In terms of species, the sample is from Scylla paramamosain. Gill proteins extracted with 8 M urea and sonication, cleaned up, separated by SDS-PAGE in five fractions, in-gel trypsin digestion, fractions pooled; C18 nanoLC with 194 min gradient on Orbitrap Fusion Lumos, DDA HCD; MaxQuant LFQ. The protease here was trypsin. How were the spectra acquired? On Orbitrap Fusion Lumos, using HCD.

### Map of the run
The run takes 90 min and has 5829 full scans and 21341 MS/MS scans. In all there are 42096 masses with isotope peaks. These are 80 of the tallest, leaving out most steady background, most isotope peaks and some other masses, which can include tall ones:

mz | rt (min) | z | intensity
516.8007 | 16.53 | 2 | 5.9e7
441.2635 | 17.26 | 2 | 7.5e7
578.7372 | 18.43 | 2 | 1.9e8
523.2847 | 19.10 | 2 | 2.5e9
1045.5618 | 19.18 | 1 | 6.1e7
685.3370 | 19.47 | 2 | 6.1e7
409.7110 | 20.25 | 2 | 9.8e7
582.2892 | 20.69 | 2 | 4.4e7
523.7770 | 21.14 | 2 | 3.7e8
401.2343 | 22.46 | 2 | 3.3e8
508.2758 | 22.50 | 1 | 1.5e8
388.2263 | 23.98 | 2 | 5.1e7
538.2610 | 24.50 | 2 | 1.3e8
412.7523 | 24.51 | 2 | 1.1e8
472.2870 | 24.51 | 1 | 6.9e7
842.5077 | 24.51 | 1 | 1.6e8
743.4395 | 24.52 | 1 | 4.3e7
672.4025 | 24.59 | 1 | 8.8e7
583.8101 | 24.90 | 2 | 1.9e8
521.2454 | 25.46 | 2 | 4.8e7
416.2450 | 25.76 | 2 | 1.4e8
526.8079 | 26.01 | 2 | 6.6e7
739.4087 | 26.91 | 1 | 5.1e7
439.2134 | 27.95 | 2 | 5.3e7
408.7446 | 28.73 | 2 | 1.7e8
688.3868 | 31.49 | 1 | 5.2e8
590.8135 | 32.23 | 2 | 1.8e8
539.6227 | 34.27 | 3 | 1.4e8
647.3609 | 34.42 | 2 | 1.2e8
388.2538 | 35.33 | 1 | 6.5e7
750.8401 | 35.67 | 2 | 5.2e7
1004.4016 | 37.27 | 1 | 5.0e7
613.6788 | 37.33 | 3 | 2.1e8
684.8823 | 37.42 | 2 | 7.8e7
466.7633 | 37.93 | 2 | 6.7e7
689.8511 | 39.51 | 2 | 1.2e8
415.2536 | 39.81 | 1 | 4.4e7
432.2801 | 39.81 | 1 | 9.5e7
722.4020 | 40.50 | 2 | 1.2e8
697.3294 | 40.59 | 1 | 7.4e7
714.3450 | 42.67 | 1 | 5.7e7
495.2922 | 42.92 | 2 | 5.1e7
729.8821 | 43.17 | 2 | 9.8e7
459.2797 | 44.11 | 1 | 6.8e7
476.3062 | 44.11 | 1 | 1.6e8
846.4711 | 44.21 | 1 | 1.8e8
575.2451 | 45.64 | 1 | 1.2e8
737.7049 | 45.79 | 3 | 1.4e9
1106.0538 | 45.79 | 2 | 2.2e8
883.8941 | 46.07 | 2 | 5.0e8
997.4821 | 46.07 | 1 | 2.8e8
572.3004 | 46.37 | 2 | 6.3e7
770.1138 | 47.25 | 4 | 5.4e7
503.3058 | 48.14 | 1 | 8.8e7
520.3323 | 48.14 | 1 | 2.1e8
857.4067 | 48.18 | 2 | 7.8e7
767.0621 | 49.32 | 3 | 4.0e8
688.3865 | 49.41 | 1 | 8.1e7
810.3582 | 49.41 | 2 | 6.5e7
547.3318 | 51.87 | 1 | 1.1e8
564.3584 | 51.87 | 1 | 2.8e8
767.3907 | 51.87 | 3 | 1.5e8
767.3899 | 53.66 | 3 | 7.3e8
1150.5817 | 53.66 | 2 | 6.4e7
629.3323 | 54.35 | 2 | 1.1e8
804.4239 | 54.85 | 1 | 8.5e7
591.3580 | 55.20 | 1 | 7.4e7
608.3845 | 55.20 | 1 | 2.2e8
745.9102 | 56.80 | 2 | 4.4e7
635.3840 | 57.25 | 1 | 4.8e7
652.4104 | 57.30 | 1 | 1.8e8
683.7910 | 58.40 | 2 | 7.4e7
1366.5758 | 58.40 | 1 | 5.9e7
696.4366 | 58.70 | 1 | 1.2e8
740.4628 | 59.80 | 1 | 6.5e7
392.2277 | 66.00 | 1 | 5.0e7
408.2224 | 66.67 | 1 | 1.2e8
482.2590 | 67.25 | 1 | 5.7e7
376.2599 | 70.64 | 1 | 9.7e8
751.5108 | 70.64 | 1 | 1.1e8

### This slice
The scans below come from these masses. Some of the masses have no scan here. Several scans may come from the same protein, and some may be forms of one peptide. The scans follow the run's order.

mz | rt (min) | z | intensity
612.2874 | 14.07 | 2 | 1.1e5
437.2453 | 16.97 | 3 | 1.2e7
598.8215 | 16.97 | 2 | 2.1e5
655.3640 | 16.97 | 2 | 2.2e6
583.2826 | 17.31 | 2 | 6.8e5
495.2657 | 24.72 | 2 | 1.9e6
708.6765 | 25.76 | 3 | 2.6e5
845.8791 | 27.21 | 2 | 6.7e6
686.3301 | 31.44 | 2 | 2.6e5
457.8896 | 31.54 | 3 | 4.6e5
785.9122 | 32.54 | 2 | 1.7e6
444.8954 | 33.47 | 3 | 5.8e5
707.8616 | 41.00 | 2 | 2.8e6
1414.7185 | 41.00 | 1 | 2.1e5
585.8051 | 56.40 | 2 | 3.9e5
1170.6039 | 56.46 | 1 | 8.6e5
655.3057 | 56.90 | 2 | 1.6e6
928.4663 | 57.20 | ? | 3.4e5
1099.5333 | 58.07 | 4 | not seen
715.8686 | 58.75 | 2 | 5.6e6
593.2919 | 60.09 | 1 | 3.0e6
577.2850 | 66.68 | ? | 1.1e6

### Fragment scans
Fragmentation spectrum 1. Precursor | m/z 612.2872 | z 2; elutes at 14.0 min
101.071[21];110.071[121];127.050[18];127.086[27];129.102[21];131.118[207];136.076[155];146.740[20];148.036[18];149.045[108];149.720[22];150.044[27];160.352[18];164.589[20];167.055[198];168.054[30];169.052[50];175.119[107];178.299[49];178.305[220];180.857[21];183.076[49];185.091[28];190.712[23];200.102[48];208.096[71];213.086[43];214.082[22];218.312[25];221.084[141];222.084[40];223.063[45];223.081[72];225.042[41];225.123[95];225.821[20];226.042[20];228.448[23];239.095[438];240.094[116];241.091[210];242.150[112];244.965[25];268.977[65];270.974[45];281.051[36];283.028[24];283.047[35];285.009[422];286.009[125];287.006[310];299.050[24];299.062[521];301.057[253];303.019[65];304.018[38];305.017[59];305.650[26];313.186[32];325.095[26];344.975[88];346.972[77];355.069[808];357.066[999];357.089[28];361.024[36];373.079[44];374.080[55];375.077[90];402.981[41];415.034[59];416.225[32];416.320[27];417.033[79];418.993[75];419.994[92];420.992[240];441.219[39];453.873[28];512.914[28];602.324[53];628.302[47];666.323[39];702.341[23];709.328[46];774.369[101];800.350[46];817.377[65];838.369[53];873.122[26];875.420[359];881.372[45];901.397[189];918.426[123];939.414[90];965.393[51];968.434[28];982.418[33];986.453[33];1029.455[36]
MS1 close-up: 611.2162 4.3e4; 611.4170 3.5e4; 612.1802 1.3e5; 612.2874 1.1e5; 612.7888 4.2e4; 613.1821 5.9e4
Peak assignments: {"y1": 175.119, "y5": 709.328, "y7": 881.372, "y8": 982.418, "b2": 242.150, "y3-NH3": 416.225, "y7-CH4SO": 817.377, "y8-CH4SO": 918.426, "y8-NH3": 965.393, "b2-NH3": 225.123, "immonium Q": 101.071}
Suggested sequence: LQTGDEM[Oxidation]SK[Carbamyl]R, probability 0.25; alternatively anything else, probability 0.75

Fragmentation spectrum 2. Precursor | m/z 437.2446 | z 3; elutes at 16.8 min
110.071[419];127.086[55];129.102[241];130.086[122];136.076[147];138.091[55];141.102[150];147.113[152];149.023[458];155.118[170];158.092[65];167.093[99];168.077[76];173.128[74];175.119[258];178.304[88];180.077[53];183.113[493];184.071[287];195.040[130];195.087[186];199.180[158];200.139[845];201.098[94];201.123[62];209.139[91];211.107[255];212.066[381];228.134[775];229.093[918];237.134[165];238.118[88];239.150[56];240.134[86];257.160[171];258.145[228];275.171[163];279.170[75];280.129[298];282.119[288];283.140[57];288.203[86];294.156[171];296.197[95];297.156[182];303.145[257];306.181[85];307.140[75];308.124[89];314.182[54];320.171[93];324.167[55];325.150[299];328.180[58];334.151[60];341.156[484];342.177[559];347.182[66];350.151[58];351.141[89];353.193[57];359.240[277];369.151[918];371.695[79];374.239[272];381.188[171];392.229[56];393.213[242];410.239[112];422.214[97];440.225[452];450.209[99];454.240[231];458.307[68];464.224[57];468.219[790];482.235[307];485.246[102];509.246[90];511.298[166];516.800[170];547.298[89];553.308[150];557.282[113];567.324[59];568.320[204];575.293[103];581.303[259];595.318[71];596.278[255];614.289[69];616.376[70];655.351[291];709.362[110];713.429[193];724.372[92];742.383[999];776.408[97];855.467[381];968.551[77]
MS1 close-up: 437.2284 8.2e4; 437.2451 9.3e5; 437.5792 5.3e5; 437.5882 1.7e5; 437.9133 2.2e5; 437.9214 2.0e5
Peak assignments: {"y1": 147.113, "y2": 275.171, "y2++": 138.091, "y3": 374.239, "y4": 511.298, "y5": 568.320, "y6": 655.351, "y6++": 328.180, "y7": 742.383, "y7++": 371.695, "y8": 855.467, "y9": 968.551, "b2": 228.134, "b3": 342.177, "y1-H2O": 129.102, "y1-NH3": 130.086, "y2-H2O": 257.160, "y2-NH3": 258.145, "y7-H2O": 724.372, "b2-NH3": 211.107, "b3-H2O": 324.167, "b3-NH3": 325.150, "a2": 200.139, "a3": 314.182, "SGH internal": 282.119, "GHV internal": 294.156, "SSGH internal": 369.151, "SGHV internal": 381.188, "GHVQ internal": 422.214, "immonium H": 110.071}
Suggested sequence: INNLISSGHVQK, probability 0.99

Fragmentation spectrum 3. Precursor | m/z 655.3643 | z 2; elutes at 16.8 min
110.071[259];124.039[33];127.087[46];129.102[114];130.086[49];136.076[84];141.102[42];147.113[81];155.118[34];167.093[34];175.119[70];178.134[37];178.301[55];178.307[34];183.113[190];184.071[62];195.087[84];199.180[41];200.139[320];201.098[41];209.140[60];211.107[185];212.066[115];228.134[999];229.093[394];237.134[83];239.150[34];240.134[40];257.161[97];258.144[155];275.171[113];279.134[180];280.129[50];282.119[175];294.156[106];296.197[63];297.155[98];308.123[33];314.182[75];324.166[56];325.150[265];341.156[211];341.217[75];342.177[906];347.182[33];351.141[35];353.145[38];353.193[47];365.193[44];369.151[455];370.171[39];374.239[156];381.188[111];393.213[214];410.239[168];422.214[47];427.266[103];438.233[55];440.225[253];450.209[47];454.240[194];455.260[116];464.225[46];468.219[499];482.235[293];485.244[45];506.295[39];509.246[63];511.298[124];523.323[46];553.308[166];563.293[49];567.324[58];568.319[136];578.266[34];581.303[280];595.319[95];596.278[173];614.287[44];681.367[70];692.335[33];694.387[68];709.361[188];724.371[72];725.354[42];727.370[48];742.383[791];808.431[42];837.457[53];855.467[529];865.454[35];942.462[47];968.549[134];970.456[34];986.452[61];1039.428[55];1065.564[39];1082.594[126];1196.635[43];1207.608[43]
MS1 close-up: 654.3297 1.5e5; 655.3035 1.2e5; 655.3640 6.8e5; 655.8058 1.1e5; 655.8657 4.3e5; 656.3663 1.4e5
Same neutral mass as scan 2, in a different charge state and at about the same time. Recurring here: that scan's y1, y2, y3, y4, y5, y7, y8 and y9.
Peak assignments: {"y1": 147.113, "y2": 275.171, "y3": 374.239, "y4": 511.298, "y5": 568.319, "y7": 742.383, "y8": 855.467, "y9": 968.549, "y10": 1082.594, "y11": 1196.635, "b2": 228.134, "b3": 342.177, "b4": 455.260, "y1-H2O": 129.102, "y1-NH3": 130.086, "y2-H2O": 257.161, "y2-NH3": 258.144, "y7-H2O": 724.371, "y7-NH3": 725.354, "y8-H2O": 837.457, "y10-NH3": 1065.564, "b2-NH3": 211.107, "b3-H2O": 324.166, "b3-NH3": 325.150, "b4-NH3": 438.233, "a2": 200.139, "a3": 314.182, "a4": 427.266, "GH-CO internal": 167.093, "GH internal": 195.087, "NN-CO internal": 201.098, "HV-CO internal": 209.140, "NN internal": 229.093, "HV internal": 237.134, "SGH internal": 282.119, "GHV internal": 294.156, "NLI internal": 341.217, "HVQ internal": 365.193, "SSGH internal": 369.151, "SGHV internal": 381.188, "GHVQ internal": 422.214, "immonium H": 110.071}
Suggested sequence: INNLISSGHVQK, probability 0.99

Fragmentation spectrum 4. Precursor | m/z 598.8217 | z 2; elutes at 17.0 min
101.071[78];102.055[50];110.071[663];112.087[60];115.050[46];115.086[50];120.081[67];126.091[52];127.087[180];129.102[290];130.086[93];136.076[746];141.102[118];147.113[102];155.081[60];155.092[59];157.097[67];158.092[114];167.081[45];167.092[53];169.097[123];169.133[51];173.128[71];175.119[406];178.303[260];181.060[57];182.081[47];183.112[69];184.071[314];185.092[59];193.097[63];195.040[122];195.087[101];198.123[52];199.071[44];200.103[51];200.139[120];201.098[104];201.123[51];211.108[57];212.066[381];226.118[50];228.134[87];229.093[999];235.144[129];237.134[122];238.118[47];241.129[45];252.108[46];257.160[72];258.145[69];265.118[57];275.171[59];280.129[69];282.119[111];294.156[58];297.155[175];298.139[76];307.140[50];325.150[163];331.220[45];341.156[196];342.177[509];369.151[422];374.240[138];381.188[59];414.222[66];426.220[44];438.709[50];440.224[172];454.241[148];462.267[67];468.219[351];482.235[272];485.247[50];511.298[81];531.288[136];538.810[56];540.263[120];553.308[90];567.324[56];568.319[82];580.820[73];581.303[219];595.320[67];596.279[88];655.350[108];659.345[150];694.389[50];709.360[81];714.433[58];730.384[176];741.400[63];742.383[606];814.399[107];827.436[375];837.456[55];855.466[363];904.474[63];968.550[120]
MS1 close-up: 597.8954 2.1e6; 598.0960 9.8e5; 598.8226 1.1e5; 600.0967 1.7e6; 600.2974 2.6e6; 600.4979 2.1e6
Against scan 2, the neutral mass is about 113.08 Da lighter. The two peak together, so the shorter may have broken off the longer in the ion source. The peaks in common include that scan's y2, y3, y4, y5, y6, y7, y8 and y9. Moved by the same mass: that scan's b3 to 229.093 (b2 here).
Peak assignments: {"y1": 147.113, "y2": 275.171, "y3": 374.240, "y4": 511.298, "y5": 568.319, "y6": 655.350, "y7": 742.383, "y8": 855.466, "y9": 968.550, "b2": 229.093, "b3": 342.177, "y1-H2O": 129.102, "y1-NH3": 130.086, "y2-H2O": 257.160, "y2-NH3": 258.145, "y8-H2O": 837.456, "b2-NH3": 212.066, "b3-NH3": 325.150, "a2": 201.098, "SGH internal": 282.119, "GHV internal": 294.156, "SSGH internal": 369.151, "SGHV internal": 381.188, "immonium Q": 101.071, "immonium H": 110.071}
Suggested sequence: NNLISSGHVQK, probability 0.99

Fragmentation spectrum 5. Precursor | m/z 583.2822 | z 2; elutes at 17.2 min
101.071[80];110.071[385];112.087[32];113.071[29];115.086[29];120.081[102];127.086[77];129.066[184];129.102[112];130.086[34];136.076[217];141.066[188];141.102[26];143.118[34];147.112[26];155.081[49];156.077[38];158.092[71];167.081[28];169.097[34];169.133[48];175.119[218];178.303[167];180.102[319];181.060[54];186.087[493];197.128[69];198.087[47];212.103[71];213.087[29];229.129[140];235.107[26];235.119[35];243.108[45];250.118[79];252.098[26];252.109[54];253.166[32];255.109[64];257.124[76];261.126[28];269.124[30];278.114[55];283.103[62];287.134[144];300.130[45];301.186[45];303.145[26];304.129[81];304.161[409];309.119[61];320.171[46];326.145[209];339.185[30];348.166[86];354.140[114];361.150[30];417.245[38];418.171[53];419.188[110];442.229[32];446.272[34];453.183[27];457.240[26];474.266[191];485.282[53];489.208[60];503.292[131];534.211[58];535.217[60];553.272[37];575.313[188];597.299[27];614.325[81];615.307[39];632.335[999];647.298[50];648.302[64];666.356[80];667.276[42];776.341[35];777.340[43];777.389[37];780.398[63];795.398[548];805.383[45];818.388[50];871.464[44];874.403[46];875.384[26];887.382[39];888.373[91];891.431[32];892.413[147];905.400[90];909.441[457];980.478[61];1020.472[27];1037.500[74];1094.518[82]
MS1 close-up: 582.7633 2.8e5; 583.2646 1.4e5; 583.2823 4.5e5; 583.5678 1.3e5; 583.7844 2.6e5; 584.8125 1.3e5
Peak assignments: {"y2": 304.161, "y3": 417.245, "y4": 474.266, "y5": 575.313, "y6": 632.335, "y7": 795.398, "y8": 909.441, "y9": 980.478, "y10": 1037.500, "y11": 1094.518, "b2": 129.066, "b3": 186.087, "b4": 257.124, "y2-NH3": 287.134, "y4-NH3": 457.240, "y6-H2O": 614.325, "y6-NH3": 615.307, "y7-H2O": 777.389, "y8-H2O": 891.431, "y8-NH3": 892.413, "y10-NH3": 1020.472, "b5-NH3": 354.140, "a2": 101.071, "a3": 158.092, "a4": 229.129, "GAN internal": 243.108, "NY-CO internal": 250.118, "NY internal": 278.114, "GGAN internal": 300.130, "immonium R-NH3": 112.087, "immonium Y": 136.076}
Suggested sequence: AGGANYGTGIRE, probability 0.99

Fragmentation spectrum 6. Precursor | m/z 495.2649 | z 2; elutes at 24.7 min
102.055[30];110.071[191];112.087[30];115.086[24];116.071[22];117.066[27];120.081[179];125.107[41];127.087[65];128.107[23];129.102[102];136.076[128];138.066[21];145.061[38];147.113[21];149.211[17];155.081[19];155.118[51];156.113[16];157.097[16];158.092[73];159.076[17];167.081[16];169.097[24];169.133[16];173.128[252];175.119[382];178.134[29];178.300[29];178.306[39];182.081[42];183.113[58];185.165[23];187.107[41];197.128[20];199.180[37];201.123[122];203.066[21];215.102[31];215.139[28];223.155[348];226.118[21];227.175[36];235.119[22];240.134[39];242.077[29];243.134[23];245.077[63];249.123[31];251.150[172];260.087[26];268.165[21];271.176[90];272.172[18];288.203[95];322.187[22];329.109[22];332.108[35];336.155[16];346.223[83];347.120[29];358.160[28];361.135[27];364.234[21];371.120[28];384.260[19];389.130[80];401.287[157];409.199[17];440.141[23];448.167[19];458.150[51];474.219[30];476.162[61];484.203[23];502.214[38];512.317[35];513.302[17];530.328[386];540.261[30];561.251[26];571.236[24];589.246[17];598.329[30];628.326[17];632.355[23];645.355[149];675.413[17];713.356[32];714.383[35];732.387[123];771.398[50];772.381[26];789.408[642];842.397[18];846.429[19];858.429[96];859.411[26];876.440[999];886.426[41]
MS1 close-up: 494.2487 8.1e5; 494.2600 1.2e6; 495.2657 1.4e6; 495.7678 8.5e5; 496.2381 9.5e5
Peak assignments: {"y1": 175.119, "y2": 288.203, "y3": 401.287, "y4": 530.328, "y5": 645.355, "y6": 732.387, "y7": 789.408, "y8": 876.440, "b2": 201.123, "b6": 589.246, "y1-NH3": 158.092, "y2-NH3": 271.176, "y3-NH3": 384.260, "y4-H2O": 512.317, "y4-NH3": 513.302, "y5-NH3": 628.326, "y6-H2O": 714.383, "y7-H2O": 771.398, "y7-NH3": 772.381, "y8-H2O": 858.429, "y8-NH3": 859.411, "b2-H2O": 183.113, "b3-H2O": 240.134, "b6-H2O": 571.236, "a2": 173.128, "a6": 561.251, "SG-CO internal": 117.066, "SG internal": 145.061, "IL-CO internal": 199.180, "SD internal": 203.066, "EI-CO internal": 215.139, "IL internal": 227.175, "GSD-H2O internal": 242.077, "EI internal": 243.134, "DE internal": 245.077, "GSD internal": 260.087, "SDE internal": 332.108, "SGSD internal": 347.120, "DEI internal": 358.160, "GSDE internal": 389.130, "immonium E": 102.055, "immonium R-NH3": 112.087}
Suggested sequence: LSGSDEILR, probability 0.99

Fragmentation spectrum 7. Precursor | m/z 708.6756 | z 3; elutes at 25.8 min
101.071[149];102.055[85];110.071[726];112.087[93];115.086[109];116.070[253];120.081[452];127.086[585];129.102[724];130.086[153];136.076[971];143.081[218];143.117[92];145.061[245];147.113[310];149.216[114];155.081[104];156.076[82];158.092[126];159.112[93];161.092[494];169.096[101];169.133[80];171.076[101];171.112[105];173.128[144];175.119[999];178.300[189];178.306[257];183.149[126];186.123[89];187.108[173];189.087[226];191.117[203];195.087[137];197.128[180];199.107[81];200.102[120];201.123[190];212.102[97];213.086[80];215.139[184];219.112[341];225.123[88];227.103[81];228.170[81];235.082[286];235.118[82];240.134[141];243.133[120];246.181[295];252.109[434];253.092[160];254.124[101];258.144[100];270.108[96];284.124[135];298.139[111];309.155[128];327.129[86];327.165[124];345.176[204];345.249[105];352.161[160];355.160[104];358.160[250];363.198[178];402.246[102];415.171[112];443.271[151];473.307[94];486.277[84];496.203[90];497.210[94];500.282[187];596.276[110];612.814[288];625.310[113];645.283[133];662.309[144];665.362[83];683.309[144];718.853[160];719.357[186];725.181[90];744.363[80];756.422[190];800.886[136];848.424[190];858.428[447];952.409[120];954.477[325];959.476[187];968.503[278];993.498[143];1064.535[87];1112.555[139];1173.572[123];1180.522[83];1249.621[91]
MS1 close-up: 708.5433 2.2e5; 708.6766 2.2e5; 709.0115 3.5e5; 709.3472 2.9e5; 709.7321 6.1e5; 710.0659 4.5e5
Peak assignments: {"y1": 147.113, "y2": 246.181, "y3": 345.249, "y3++": 173.128, "y5": 473.307, "y8": 756.422, "y10": 968.503, "y12": 1112.555, "y13": 1249.621, "y13++": 625.310, "b2": 189.087, "y1-H2O": 129.102, "y1-NH3": 130.086, "y2-H2O": 228.170, "y20-H2O++": 959.476, "b2-H2O": 171.076, "a2": 161.092, "immonium Q": 101.071, "immonium E": 102.055, "immonium H": 110.071}
Suggested sequence: TSN[Deamidated]GISVSQHGSPDGPEGAVVK, probability 0.85; alternatively anything else, probability 0.15

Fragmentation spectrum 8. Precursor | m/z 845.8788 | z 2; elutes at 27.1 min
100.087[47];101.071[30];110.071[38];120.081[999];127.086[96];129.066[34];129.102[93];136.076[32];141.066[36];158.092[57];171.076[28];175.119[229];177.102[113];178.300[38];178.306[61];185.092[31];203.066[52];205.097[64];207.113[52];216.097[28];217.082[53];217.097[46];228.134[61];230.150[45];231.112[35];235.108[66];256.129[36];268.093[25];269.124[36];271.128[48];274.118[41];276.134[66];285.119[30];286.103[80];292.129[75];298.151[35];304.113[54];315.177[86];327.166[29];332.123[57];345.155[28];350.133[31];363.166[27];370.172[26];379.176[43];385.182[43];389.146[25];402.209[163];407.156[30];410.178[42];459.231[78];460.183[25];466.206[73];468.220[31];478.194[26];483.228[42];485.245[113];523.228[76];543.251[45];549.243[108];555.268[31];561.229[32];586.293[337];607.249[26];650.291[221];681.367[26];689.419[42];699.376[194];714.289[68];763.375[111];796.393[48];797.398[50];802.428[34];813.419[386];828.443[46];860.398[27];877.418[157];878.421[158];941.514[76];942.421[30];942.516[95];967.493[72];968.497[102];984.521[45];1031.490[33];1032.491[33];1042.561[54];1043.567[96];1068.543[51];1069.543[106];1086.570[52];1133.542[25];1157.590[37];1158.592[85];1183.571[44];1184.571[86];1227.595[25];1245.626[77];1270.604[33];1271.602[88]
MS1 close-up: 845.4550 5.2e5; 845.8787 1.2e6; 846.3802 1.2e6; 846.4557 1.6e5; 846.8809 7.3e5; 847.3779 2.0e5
Peak assignments: nothing assigned
Suggested sequence: unidentified

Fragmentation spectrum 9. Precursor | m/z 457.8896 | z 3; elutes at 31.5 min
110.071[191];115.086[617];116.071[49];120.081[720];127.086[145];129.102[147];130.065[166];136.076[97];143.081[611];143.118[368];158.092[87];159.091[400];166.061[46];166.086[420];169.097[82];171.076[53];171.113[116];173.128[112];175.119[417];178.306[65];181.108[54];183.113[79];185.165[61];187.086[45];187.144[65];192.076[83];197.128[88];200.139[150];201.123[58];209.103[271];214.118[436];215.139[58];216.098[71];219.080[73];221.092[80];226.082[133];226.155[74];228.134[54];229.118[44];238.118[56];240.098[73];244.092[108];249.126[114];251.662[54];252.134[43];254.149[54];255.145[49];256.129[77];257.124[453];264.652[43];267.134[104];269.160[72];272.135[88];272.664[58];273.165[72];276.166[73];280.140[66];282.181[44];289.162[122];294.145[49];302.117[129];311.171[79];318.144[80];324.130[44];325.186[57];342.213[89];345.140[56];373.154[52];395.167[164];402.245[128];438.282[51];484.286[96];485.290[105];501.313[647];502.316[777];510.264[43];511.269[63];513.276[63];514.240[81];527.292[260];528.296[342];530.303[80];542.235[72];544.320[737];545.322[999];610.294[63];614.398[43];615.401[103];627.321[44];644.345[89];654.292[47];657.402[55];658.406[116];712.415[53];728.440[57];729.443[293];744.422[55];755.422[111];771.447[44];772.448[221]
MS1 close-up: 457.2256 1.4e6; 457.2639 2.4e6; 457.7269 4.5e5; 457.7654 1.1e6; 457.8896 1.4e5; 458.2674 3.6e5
Peak assignments: {"y1": 175.119, "y2": 289.162, "y3": 402.245, "y4": 530.303, "y5": 644.345, "b2": 209.103, "b3": 280.140, "b4": 395.167, "b5": 542.235, "y1-NH3": 158.092, "y2-NH3": 272.135, "y4-NH3": 513.276, "y5-NH3": 627.321, "a2": 181.108, "a5": 514.240, "immonium H": 110.071, "immonium F": 120.081, "immonium W": 159.091}
Suggested sequence: AHADFWNQLNR, probability 0.99

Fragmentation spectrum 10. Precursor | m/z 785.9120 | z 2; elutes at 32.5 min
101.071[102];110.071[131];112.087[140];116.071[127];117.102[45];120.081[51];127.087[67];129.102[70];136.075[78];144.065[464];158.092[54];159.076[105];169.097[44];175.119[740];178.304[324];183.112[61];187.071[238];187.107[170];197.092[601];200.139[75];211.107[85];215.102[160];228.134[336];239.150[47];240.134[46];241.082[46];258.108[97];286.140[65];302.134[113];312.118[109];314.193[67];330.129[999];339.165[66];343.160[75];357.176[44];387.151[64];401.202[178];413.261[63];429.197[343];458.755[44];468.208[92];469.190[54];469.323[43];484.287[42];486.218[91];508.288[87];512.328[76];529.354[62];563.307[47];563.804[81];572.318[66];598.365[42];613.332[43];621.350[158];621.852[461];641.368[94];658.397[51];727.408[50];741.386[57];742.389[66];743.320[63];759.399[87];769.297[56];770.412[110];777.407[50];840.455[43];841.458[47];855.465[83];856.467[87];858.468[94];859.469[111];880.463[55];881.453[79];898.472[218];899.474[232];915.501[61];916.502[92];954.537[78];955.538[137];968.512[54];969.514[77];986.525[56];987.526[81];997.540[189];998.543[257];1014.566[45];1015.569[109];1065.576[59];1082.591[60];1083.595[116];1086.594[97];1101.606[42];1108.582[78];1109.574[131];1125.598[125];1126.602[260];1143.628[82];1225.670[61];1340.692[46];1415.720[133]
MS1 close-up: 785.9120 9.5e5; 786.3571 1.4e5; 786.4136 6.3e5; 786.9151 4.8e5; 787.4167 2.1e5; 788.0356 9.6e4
Peak assignments: {"y1": 175.119, "y4": 529.354, "y5": 658.397, "y7": 915.501, "y8": 1014.566, "y10++": 621.350, "b1": 144.065, "b2": 215.102, "b3": 330.129, "b4": 429.197, "y1-NH3": 158.092, "y2-NH3": 314.193, "y3-NH3": 413.261, "y4-NH3": 512.328, "y5-NH3": 641.368, "y6-NH3": 770.412, "y7-NH3": 898.472, "y8-NH3": 997.540, "y9-NH3": 1125.598, "y9-NH3++": 563.307, "b2-H2O": 197.092, "b3-H2O": 312.118, "a1": 116.071, "a2": 187.107, "a3": 302.134, "a4": 401.202, "AD-CO internal": 159.076, "AD internal": 187.071, "VQ-CO internal": 200.139, "VQ internal": 228.134, "QE internal": 258.108, "ADV internal": 286.140, "VQE-H2O internal": 339.165, "DVQ internal": 343.160, "VQE internal": 357.176, "QEE internal": 387.151, "EVVR internal": 484.287, "VQEE internal": 486.218, "immonium Q": 101.071, "immonium R-NH3": 112.087, "y7-NH3 M+1": 899.474}
Suggested sequence: [Acetyl]-TADVQVQEEVVRR, probability 0.99

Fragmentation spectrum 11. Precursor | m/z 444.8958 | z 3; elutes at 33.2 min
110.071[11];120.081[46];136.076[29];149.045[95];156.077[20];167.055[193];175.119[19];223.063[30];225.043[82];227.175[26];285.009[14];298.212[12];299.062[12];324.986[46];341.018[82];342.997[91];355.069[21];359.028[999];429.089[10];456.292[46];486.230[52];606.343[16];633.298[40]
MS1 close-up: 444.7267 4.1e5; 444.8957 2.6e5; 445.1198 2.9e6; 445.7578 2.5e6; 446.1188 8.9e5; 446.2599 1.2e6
Peak assignments: {"y1": 175.119, "y4": 456.292, "b4": 486.230, "b5": 633.298, "immonium F": 120.081}
Suggested sequence: DRVDFPM[Oxidation]PAIR, probability 0.75; alternatively DRVDFP[Oxidation]MPAIR, probability 0.05; alternatively anything else, probability 0.20
Same sequence; the site is what is uncertain.

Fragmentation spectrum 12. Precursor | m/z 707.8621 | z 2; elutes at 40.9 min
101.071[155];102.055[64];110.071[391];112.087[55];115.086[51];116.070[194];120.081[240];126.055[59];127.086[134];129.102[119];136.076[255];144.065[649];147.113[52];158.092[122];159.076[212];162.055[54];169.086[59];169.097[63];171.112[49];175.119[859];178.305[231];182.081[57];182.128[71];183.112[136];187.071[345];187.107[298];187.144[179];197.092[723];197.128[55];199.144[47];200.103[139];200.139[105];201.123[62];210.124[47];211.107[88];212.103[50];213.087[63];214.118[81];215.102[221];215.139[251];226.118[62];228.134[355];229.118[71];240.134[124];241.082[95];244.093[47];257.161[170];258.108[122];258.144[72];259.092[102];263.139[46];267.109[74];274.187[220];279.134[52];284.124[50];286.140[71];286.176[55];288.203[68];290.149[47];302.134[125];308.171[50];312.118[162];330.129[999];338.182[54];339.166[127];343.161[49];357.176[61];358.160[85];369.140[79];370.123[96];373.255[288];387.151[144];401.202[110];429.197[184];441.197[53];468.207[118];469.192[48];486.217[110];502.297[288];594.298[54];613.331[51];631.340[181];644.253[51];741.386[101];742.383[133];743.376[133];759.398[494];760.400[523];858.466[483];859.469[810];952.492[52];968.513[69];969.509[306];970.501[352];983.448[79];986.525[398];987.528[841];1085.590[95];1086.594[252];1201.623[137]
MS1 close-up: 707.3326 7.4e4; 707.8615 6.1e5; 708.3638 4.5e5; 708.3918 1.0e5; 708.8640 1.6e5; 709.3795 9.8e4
Compared with scan 10, the neutral mass is about 156.10 Da lighter. Recurring here: scan 10's b1, b2, b3, b4 and y1. Shifted by that mass: scan 10's y4 to 373.255 (y3 here), y5 to 502.297 (y4 here), y7 to 759.398 (y6 here), y8 to 858.466 (y7 here).
Peak assignments: {"y1": 175.119, "y2": 274.187, "y3": 373.255, "y4": 502.297, "y5": 631.340, "y6": 759.398, "y7": 858.466, "y8": 986.525, "y9": 1085.590, "b1": 144.065, "b2": 215.102, "b3": 330.129, "b4": 429.197, "y1-NH3": 158.092, "y2-NH3": 257.161, "y5-H2O": 613.331, "y6-H2O": 741.386, "y8-H2O": 968.513, "b2-H2O": 197.092, "b3-H2O": 312.118, "a1": 116.070, "a2": 187.107, "a3": 302.134, "a4": 401.202, "AD-CO internal": 159.076, "AD internal": 187.071, "VV internal": 199.144, "VQ-CO internal": 200.139, "EV-CO internal": 201.123, "EV-H2O internal": 211.107, "VQ internal": 228.134, "EV internal": 229.118, "EE-H2O internal": 241.082, "QE internal": 258.108, "EE internal": 259.092, "ADV internal": 286.140, "VQE-H2O internal": 339.166, "DVQ internal": 343.161, "VQE internal": 357.176, "EEV internal": 358.160, "QEE-H2O internal": 369.140, "QEE internal": 387.151, "VQEE internal": 486.217, "immonium Q": 101.071, "immonium E": 102.055, "immonium R-NH3": 112.087}
Suggested sequence: [Acetyl]-TADVQVQEEVVR, probability 0.99

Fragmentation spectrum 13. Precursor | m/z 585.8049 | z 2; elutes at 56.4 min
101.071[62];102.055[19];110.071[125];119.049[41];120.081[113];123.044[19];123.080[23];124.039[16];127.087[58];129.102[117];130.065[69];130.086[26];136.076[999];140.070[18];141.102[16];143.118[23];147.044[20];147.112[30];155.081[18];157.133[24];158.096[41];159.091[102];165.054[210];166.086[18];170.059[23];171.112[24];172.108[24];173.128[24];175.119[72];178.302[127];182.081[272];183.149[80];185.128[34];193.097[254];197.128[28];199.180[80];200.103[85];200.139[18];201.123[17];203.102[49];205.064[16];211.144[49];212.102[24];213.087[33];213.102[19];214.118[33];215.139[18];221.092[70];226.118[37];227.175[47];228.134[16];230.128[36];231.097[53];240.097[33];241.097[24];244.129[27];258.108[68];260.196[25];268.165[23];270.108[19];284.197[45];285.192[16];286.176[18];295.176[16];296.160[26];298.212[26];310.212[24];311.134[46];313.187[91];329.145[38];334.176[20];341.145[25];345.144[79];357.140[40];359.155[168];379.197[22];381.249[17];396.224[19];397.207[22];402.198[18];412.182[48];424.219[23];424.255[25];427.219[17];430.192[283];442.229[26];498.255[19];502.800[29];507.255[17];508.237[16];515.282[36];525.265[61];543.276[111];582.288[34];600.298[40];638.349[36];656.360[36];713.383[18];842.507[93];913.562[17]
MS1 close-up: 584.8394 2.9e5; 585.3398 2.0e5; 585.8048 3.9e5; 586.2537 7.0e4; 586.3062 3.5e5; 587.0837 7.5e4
Peak assignments: {"y1": 182.081, "y2": 345.144, "b2": 231.097, "b3": 359.155, "b4": 430.192, "b5": 543.276, "b6": 656.360, "b2-H2O": 213.087, "b3-H2O": 341.145, "b4-H2O": 412.182, "b5-H2O": 525.265, "b6-H2O": 638.349, "a2": 203.102, "a4": 402.198, "a5": 515.282, "IIG internal": 284.197, "AII internal": 298.212, "EQA-H2O internal": 311.134, "QAI internal": 313.187, "EQA internal": 329.145, "IGY internal": 334.176, "EQAI internal": 442.229, "immonium Q": 101.071, "immonium E": 102.055, "immonium Y": 136.076}
Suggested sequence: TEQAIIIGYY, probability 0.99

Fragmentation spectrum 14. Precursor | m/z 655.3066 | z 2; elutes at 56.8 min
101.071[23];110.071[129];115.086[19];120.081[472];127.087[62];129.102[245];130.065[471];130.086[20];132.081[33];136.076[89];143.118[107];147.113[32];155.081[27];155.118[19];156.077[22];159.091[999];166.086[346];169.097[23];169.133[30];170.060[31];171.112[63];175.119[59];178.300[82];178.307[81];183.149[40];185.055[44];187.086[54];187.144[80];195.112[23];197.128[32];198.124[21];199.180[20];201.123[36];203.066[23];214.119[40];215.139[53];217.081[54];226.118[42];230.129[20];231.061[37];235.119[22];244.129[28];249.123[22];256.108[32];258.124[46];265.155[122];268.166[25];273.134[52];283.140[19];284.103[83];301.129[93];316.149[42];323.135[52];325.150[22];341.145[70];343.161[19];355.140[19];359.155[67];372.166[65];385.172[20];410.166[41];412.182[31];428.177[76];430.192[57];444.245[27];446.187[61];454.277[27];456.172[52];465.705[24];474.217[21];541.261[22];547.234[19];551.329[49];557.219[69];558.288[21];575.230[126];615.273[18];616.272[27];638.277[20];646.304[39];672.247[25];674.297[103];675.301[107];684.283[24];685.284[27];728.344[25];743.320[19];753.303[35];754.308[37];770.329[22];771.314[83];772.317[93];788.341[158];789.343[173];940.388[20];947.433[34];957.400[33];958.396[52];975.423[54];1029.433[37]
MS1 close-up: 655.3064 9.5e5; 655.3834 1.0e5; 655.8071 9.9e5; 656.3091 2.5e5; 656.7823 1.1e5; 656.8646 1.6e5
Peak assignments: {"y1": 166.086, "y2": 265.155, "b2": 231.061, "b3": 359.155, "b4": 446.187, "b5": 575.230, "b6": 674.297, "b7": 788.341, "b3-H2O": 341.145, "b4-H2O": 428.177, "b5-H2O": 557.219, "b7-H2O": 770.329, "b7-NH3": 771.314, "b8-NH3": 957.400, "a2": 203.066, "a5": 547.234, "precursor-H2O++": 646.304, "AV-CO internal": 143.118, "AV internal": 171.112, "VN internal": 214.119, "SE internal": 217.081, "WA-CO internal": 230.129, "DK internal": 244.129, "WA internal": 258.124, "NW-CO internal": 273.134, "NW internal": 301.129, "SEV internal": 316.149, "EVN-H2O internal": 325.150, "EVN internal": 343.161, "NWA internal": 372.166, "SEVN internal": 430.192, "KSEV internal": 444.245, "immonium F": 120.081, "immonium W": 159.091}
Suggested sequence: DDKSEVNWAVF, probability 0.99

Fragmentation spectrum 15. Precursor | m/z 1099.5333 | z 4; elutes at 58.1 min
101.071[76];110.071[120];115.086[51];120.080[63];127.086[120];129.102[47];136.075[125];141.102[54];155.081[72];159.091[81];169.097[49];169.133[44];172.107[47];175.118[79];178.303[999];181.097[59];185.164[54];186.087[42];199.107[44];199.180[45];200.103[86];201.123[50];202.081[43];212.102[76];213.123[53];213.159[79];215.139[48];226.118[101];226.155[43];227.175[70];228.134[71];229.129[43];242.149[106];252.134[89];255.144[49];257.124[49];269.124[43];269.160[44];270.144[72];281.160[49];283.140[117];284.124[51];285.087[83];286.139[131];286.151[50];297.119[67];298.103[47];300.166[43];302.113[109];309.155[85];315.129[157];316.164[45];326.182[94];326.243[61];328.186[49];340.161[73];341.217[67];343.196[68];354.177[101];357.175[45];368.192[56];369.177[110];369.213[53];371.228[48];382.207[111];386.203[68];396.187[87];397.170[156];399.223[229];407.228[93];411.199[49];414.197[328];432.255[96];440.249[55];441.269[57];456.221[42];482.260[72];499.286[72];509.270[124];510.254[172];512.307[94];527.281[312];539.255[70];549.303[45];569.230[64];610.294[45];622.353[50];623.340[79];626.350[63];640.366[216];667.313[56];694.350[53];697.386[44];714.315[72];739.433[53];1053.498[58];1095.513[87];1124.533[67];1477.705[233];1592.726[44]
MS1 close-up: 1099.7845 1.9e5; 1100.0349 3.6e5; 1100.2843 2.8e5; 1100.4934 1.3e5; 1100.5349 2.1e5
Peak assignments: nothing assigned
Suggested sequence: none found

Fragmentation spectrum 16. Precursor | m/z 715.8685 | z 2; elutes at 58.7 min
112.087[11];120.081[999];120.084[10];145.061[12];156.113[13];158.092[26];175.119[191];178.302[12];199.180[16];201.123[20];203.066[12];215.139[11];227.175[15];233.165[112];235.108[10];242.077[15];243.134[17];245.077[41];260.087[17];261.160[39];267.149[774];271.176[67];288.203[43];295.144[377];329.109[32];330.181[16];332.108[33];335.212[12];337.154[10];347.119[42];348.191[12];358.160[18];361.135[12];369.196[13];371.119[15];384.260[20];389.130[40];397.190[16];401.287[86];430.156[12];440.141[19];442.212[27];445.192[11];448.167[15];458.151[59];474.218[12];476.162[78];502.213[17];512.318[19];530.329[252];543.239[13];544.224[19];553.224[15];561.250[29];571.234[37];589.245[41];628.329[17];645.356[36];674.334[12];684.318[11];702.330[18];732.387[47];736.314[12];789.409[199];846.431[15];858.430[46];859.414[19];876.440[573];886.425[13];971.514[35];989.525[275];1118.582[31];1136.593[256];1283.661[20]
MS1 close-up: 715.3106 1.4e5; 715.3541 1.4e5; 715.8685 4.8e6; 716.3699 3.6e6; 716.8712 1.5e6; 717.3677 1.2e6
Against scan 6, the neutral mass is about 441.21 Da heavier. Shared peaks include scan 6's y1, y2, y3, y4, y5, y6, y7 and y8.
Peak assignments: {"y1": 175.119, "y2": 288.203, "y3": 401.287, "y4": 530.329, "y5": 645.356, "y6": 732.387, "y7": 789.409, "y8": 876.440, "y9": 989.525, "y10": 1136.593, "y11": 1283.661, "b2": 295.144, "b3": 442.212, "y1-NH3": 158.092, "y2-NH3": 271.176, "y3-NH3": 384.260, "y4-H2O": 512.318, "y5-NH3": 628.329, "y8-H2O": 858.430, "y8-NH3": 859.414, "y9-H2O": 971.514, "y10-H2O": 1118.582, "a2": 267.149, "SG internal": 145.061, "IL-CO internal": 199.180, "LS internal": 201.123, "SD internal": 203.066, "EI-CO internal": 215.139, "IL internal": 227.175, "FL-CO internal": 233.165, "GSD-H2O internal": 242.077, "EI internal": 243.134, "DE internal": 245.077, "GSD internal": 260.087, "FL internal": 261.160, "FLS-H2O internal": 330.181, "SDE internal": 332.108, "SGSD internal": 347.119, "FLS internal": 348.191, "DEI internal": 358.160, "GSDE internal": 389.130, "SDEI internal": 445.192, "immonium R-NH3": 112.087, "immonium F": 120.081}
Suggested sequence: FFFLSGSDEILR, probability 0.99

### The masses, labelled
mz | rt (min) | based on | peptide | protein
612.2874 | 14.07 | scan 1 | LQTGDEM[Oxidation]SK[Carbamyl]R (only a guess) | Coactosin-like protein (A0AAW0SQC8), if the peptide is right
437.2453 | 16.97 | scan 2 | INNLISSGHVQK | Profilin (D2DSN5)
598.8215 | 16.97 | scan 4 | NNLISSGHVQK | Profilin (D2DSN5)
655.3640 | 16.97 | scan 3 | INNLISSGHVQK | Profilin (D2DSN5)
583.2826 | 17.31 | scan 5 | AGGANYGTGIRE | Coactosin-like protein (A0AAW0SQC8)
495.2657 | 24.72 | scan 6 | LSGSDEILR | Profilin (D2DSN5)
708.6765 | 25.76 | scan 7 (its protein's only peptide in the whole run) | TSN[Deamidated]GISVSQHGSPDGPEGAVVK | Uncharacterized protein (A0AAW0TKM1) (rests on one peptide)
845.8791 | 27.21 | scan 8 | unassigned | -
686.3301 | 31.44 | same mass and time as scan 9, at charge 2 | AHADFWNQLNR | Uncharacterized protein (A0AAW0SPC9)
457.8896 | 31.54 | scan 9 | AHADFWNQLNR | Uncharacterized protein (A0AAW0SPC9)
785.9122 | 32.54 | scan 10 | [Acetyl]-TADVQVQEEVVRR | Coactosin-like protein (A0AAW0SQC8)
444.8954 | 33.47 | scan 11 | DRVDFPM[Oxidation]PAIR (site uncertain) | Cytochrome c oxidase subunit 4 (A0AAW0TNF3)
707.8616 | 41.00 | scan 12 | [Acetyl]-TADVQVQEEVVR | Coactosin-like protein (A0AAW0SQC8)
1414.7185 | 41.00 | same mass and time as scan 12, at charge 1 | [Acetyl]-TADVQVQEEVVR | Coactosin-like protein (A0AAW0SQC8)
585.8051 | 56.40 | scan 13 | TEQAIIIGYY | Profilin (D2DSN5)
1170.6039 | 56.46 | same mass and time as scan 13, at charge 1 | TEQAIIIGYY | Profilin (D2DSN5)
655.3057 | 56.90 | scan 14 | DDKSEVNWAVF | Coactosin-like protein (A0AAW0SQC8)
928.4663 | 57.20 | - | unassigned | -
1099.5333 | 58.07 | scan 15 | unassigned | -
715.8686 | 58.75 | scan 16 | FFFLSGSDEILR | Profilin (D2DSN5)
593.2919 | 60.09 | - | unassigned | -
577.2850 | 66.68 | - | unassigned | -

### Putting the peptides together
- Scans 2, 3, 4, 6, 13 and 16: 5 peptides of Profilin (D2DSN5). These scans cover residues 28-39, 88-99 and 112-121 of its 146 residues.
- Scans 5, 10, 12 and 14: 4 peptides of Coactosin-like protein (O3P69_013881, A0AAW0SQC8). These scans cover residues 2-14, 35-45 and 148-159 of its 159 residues. Scan 1 may belong here too.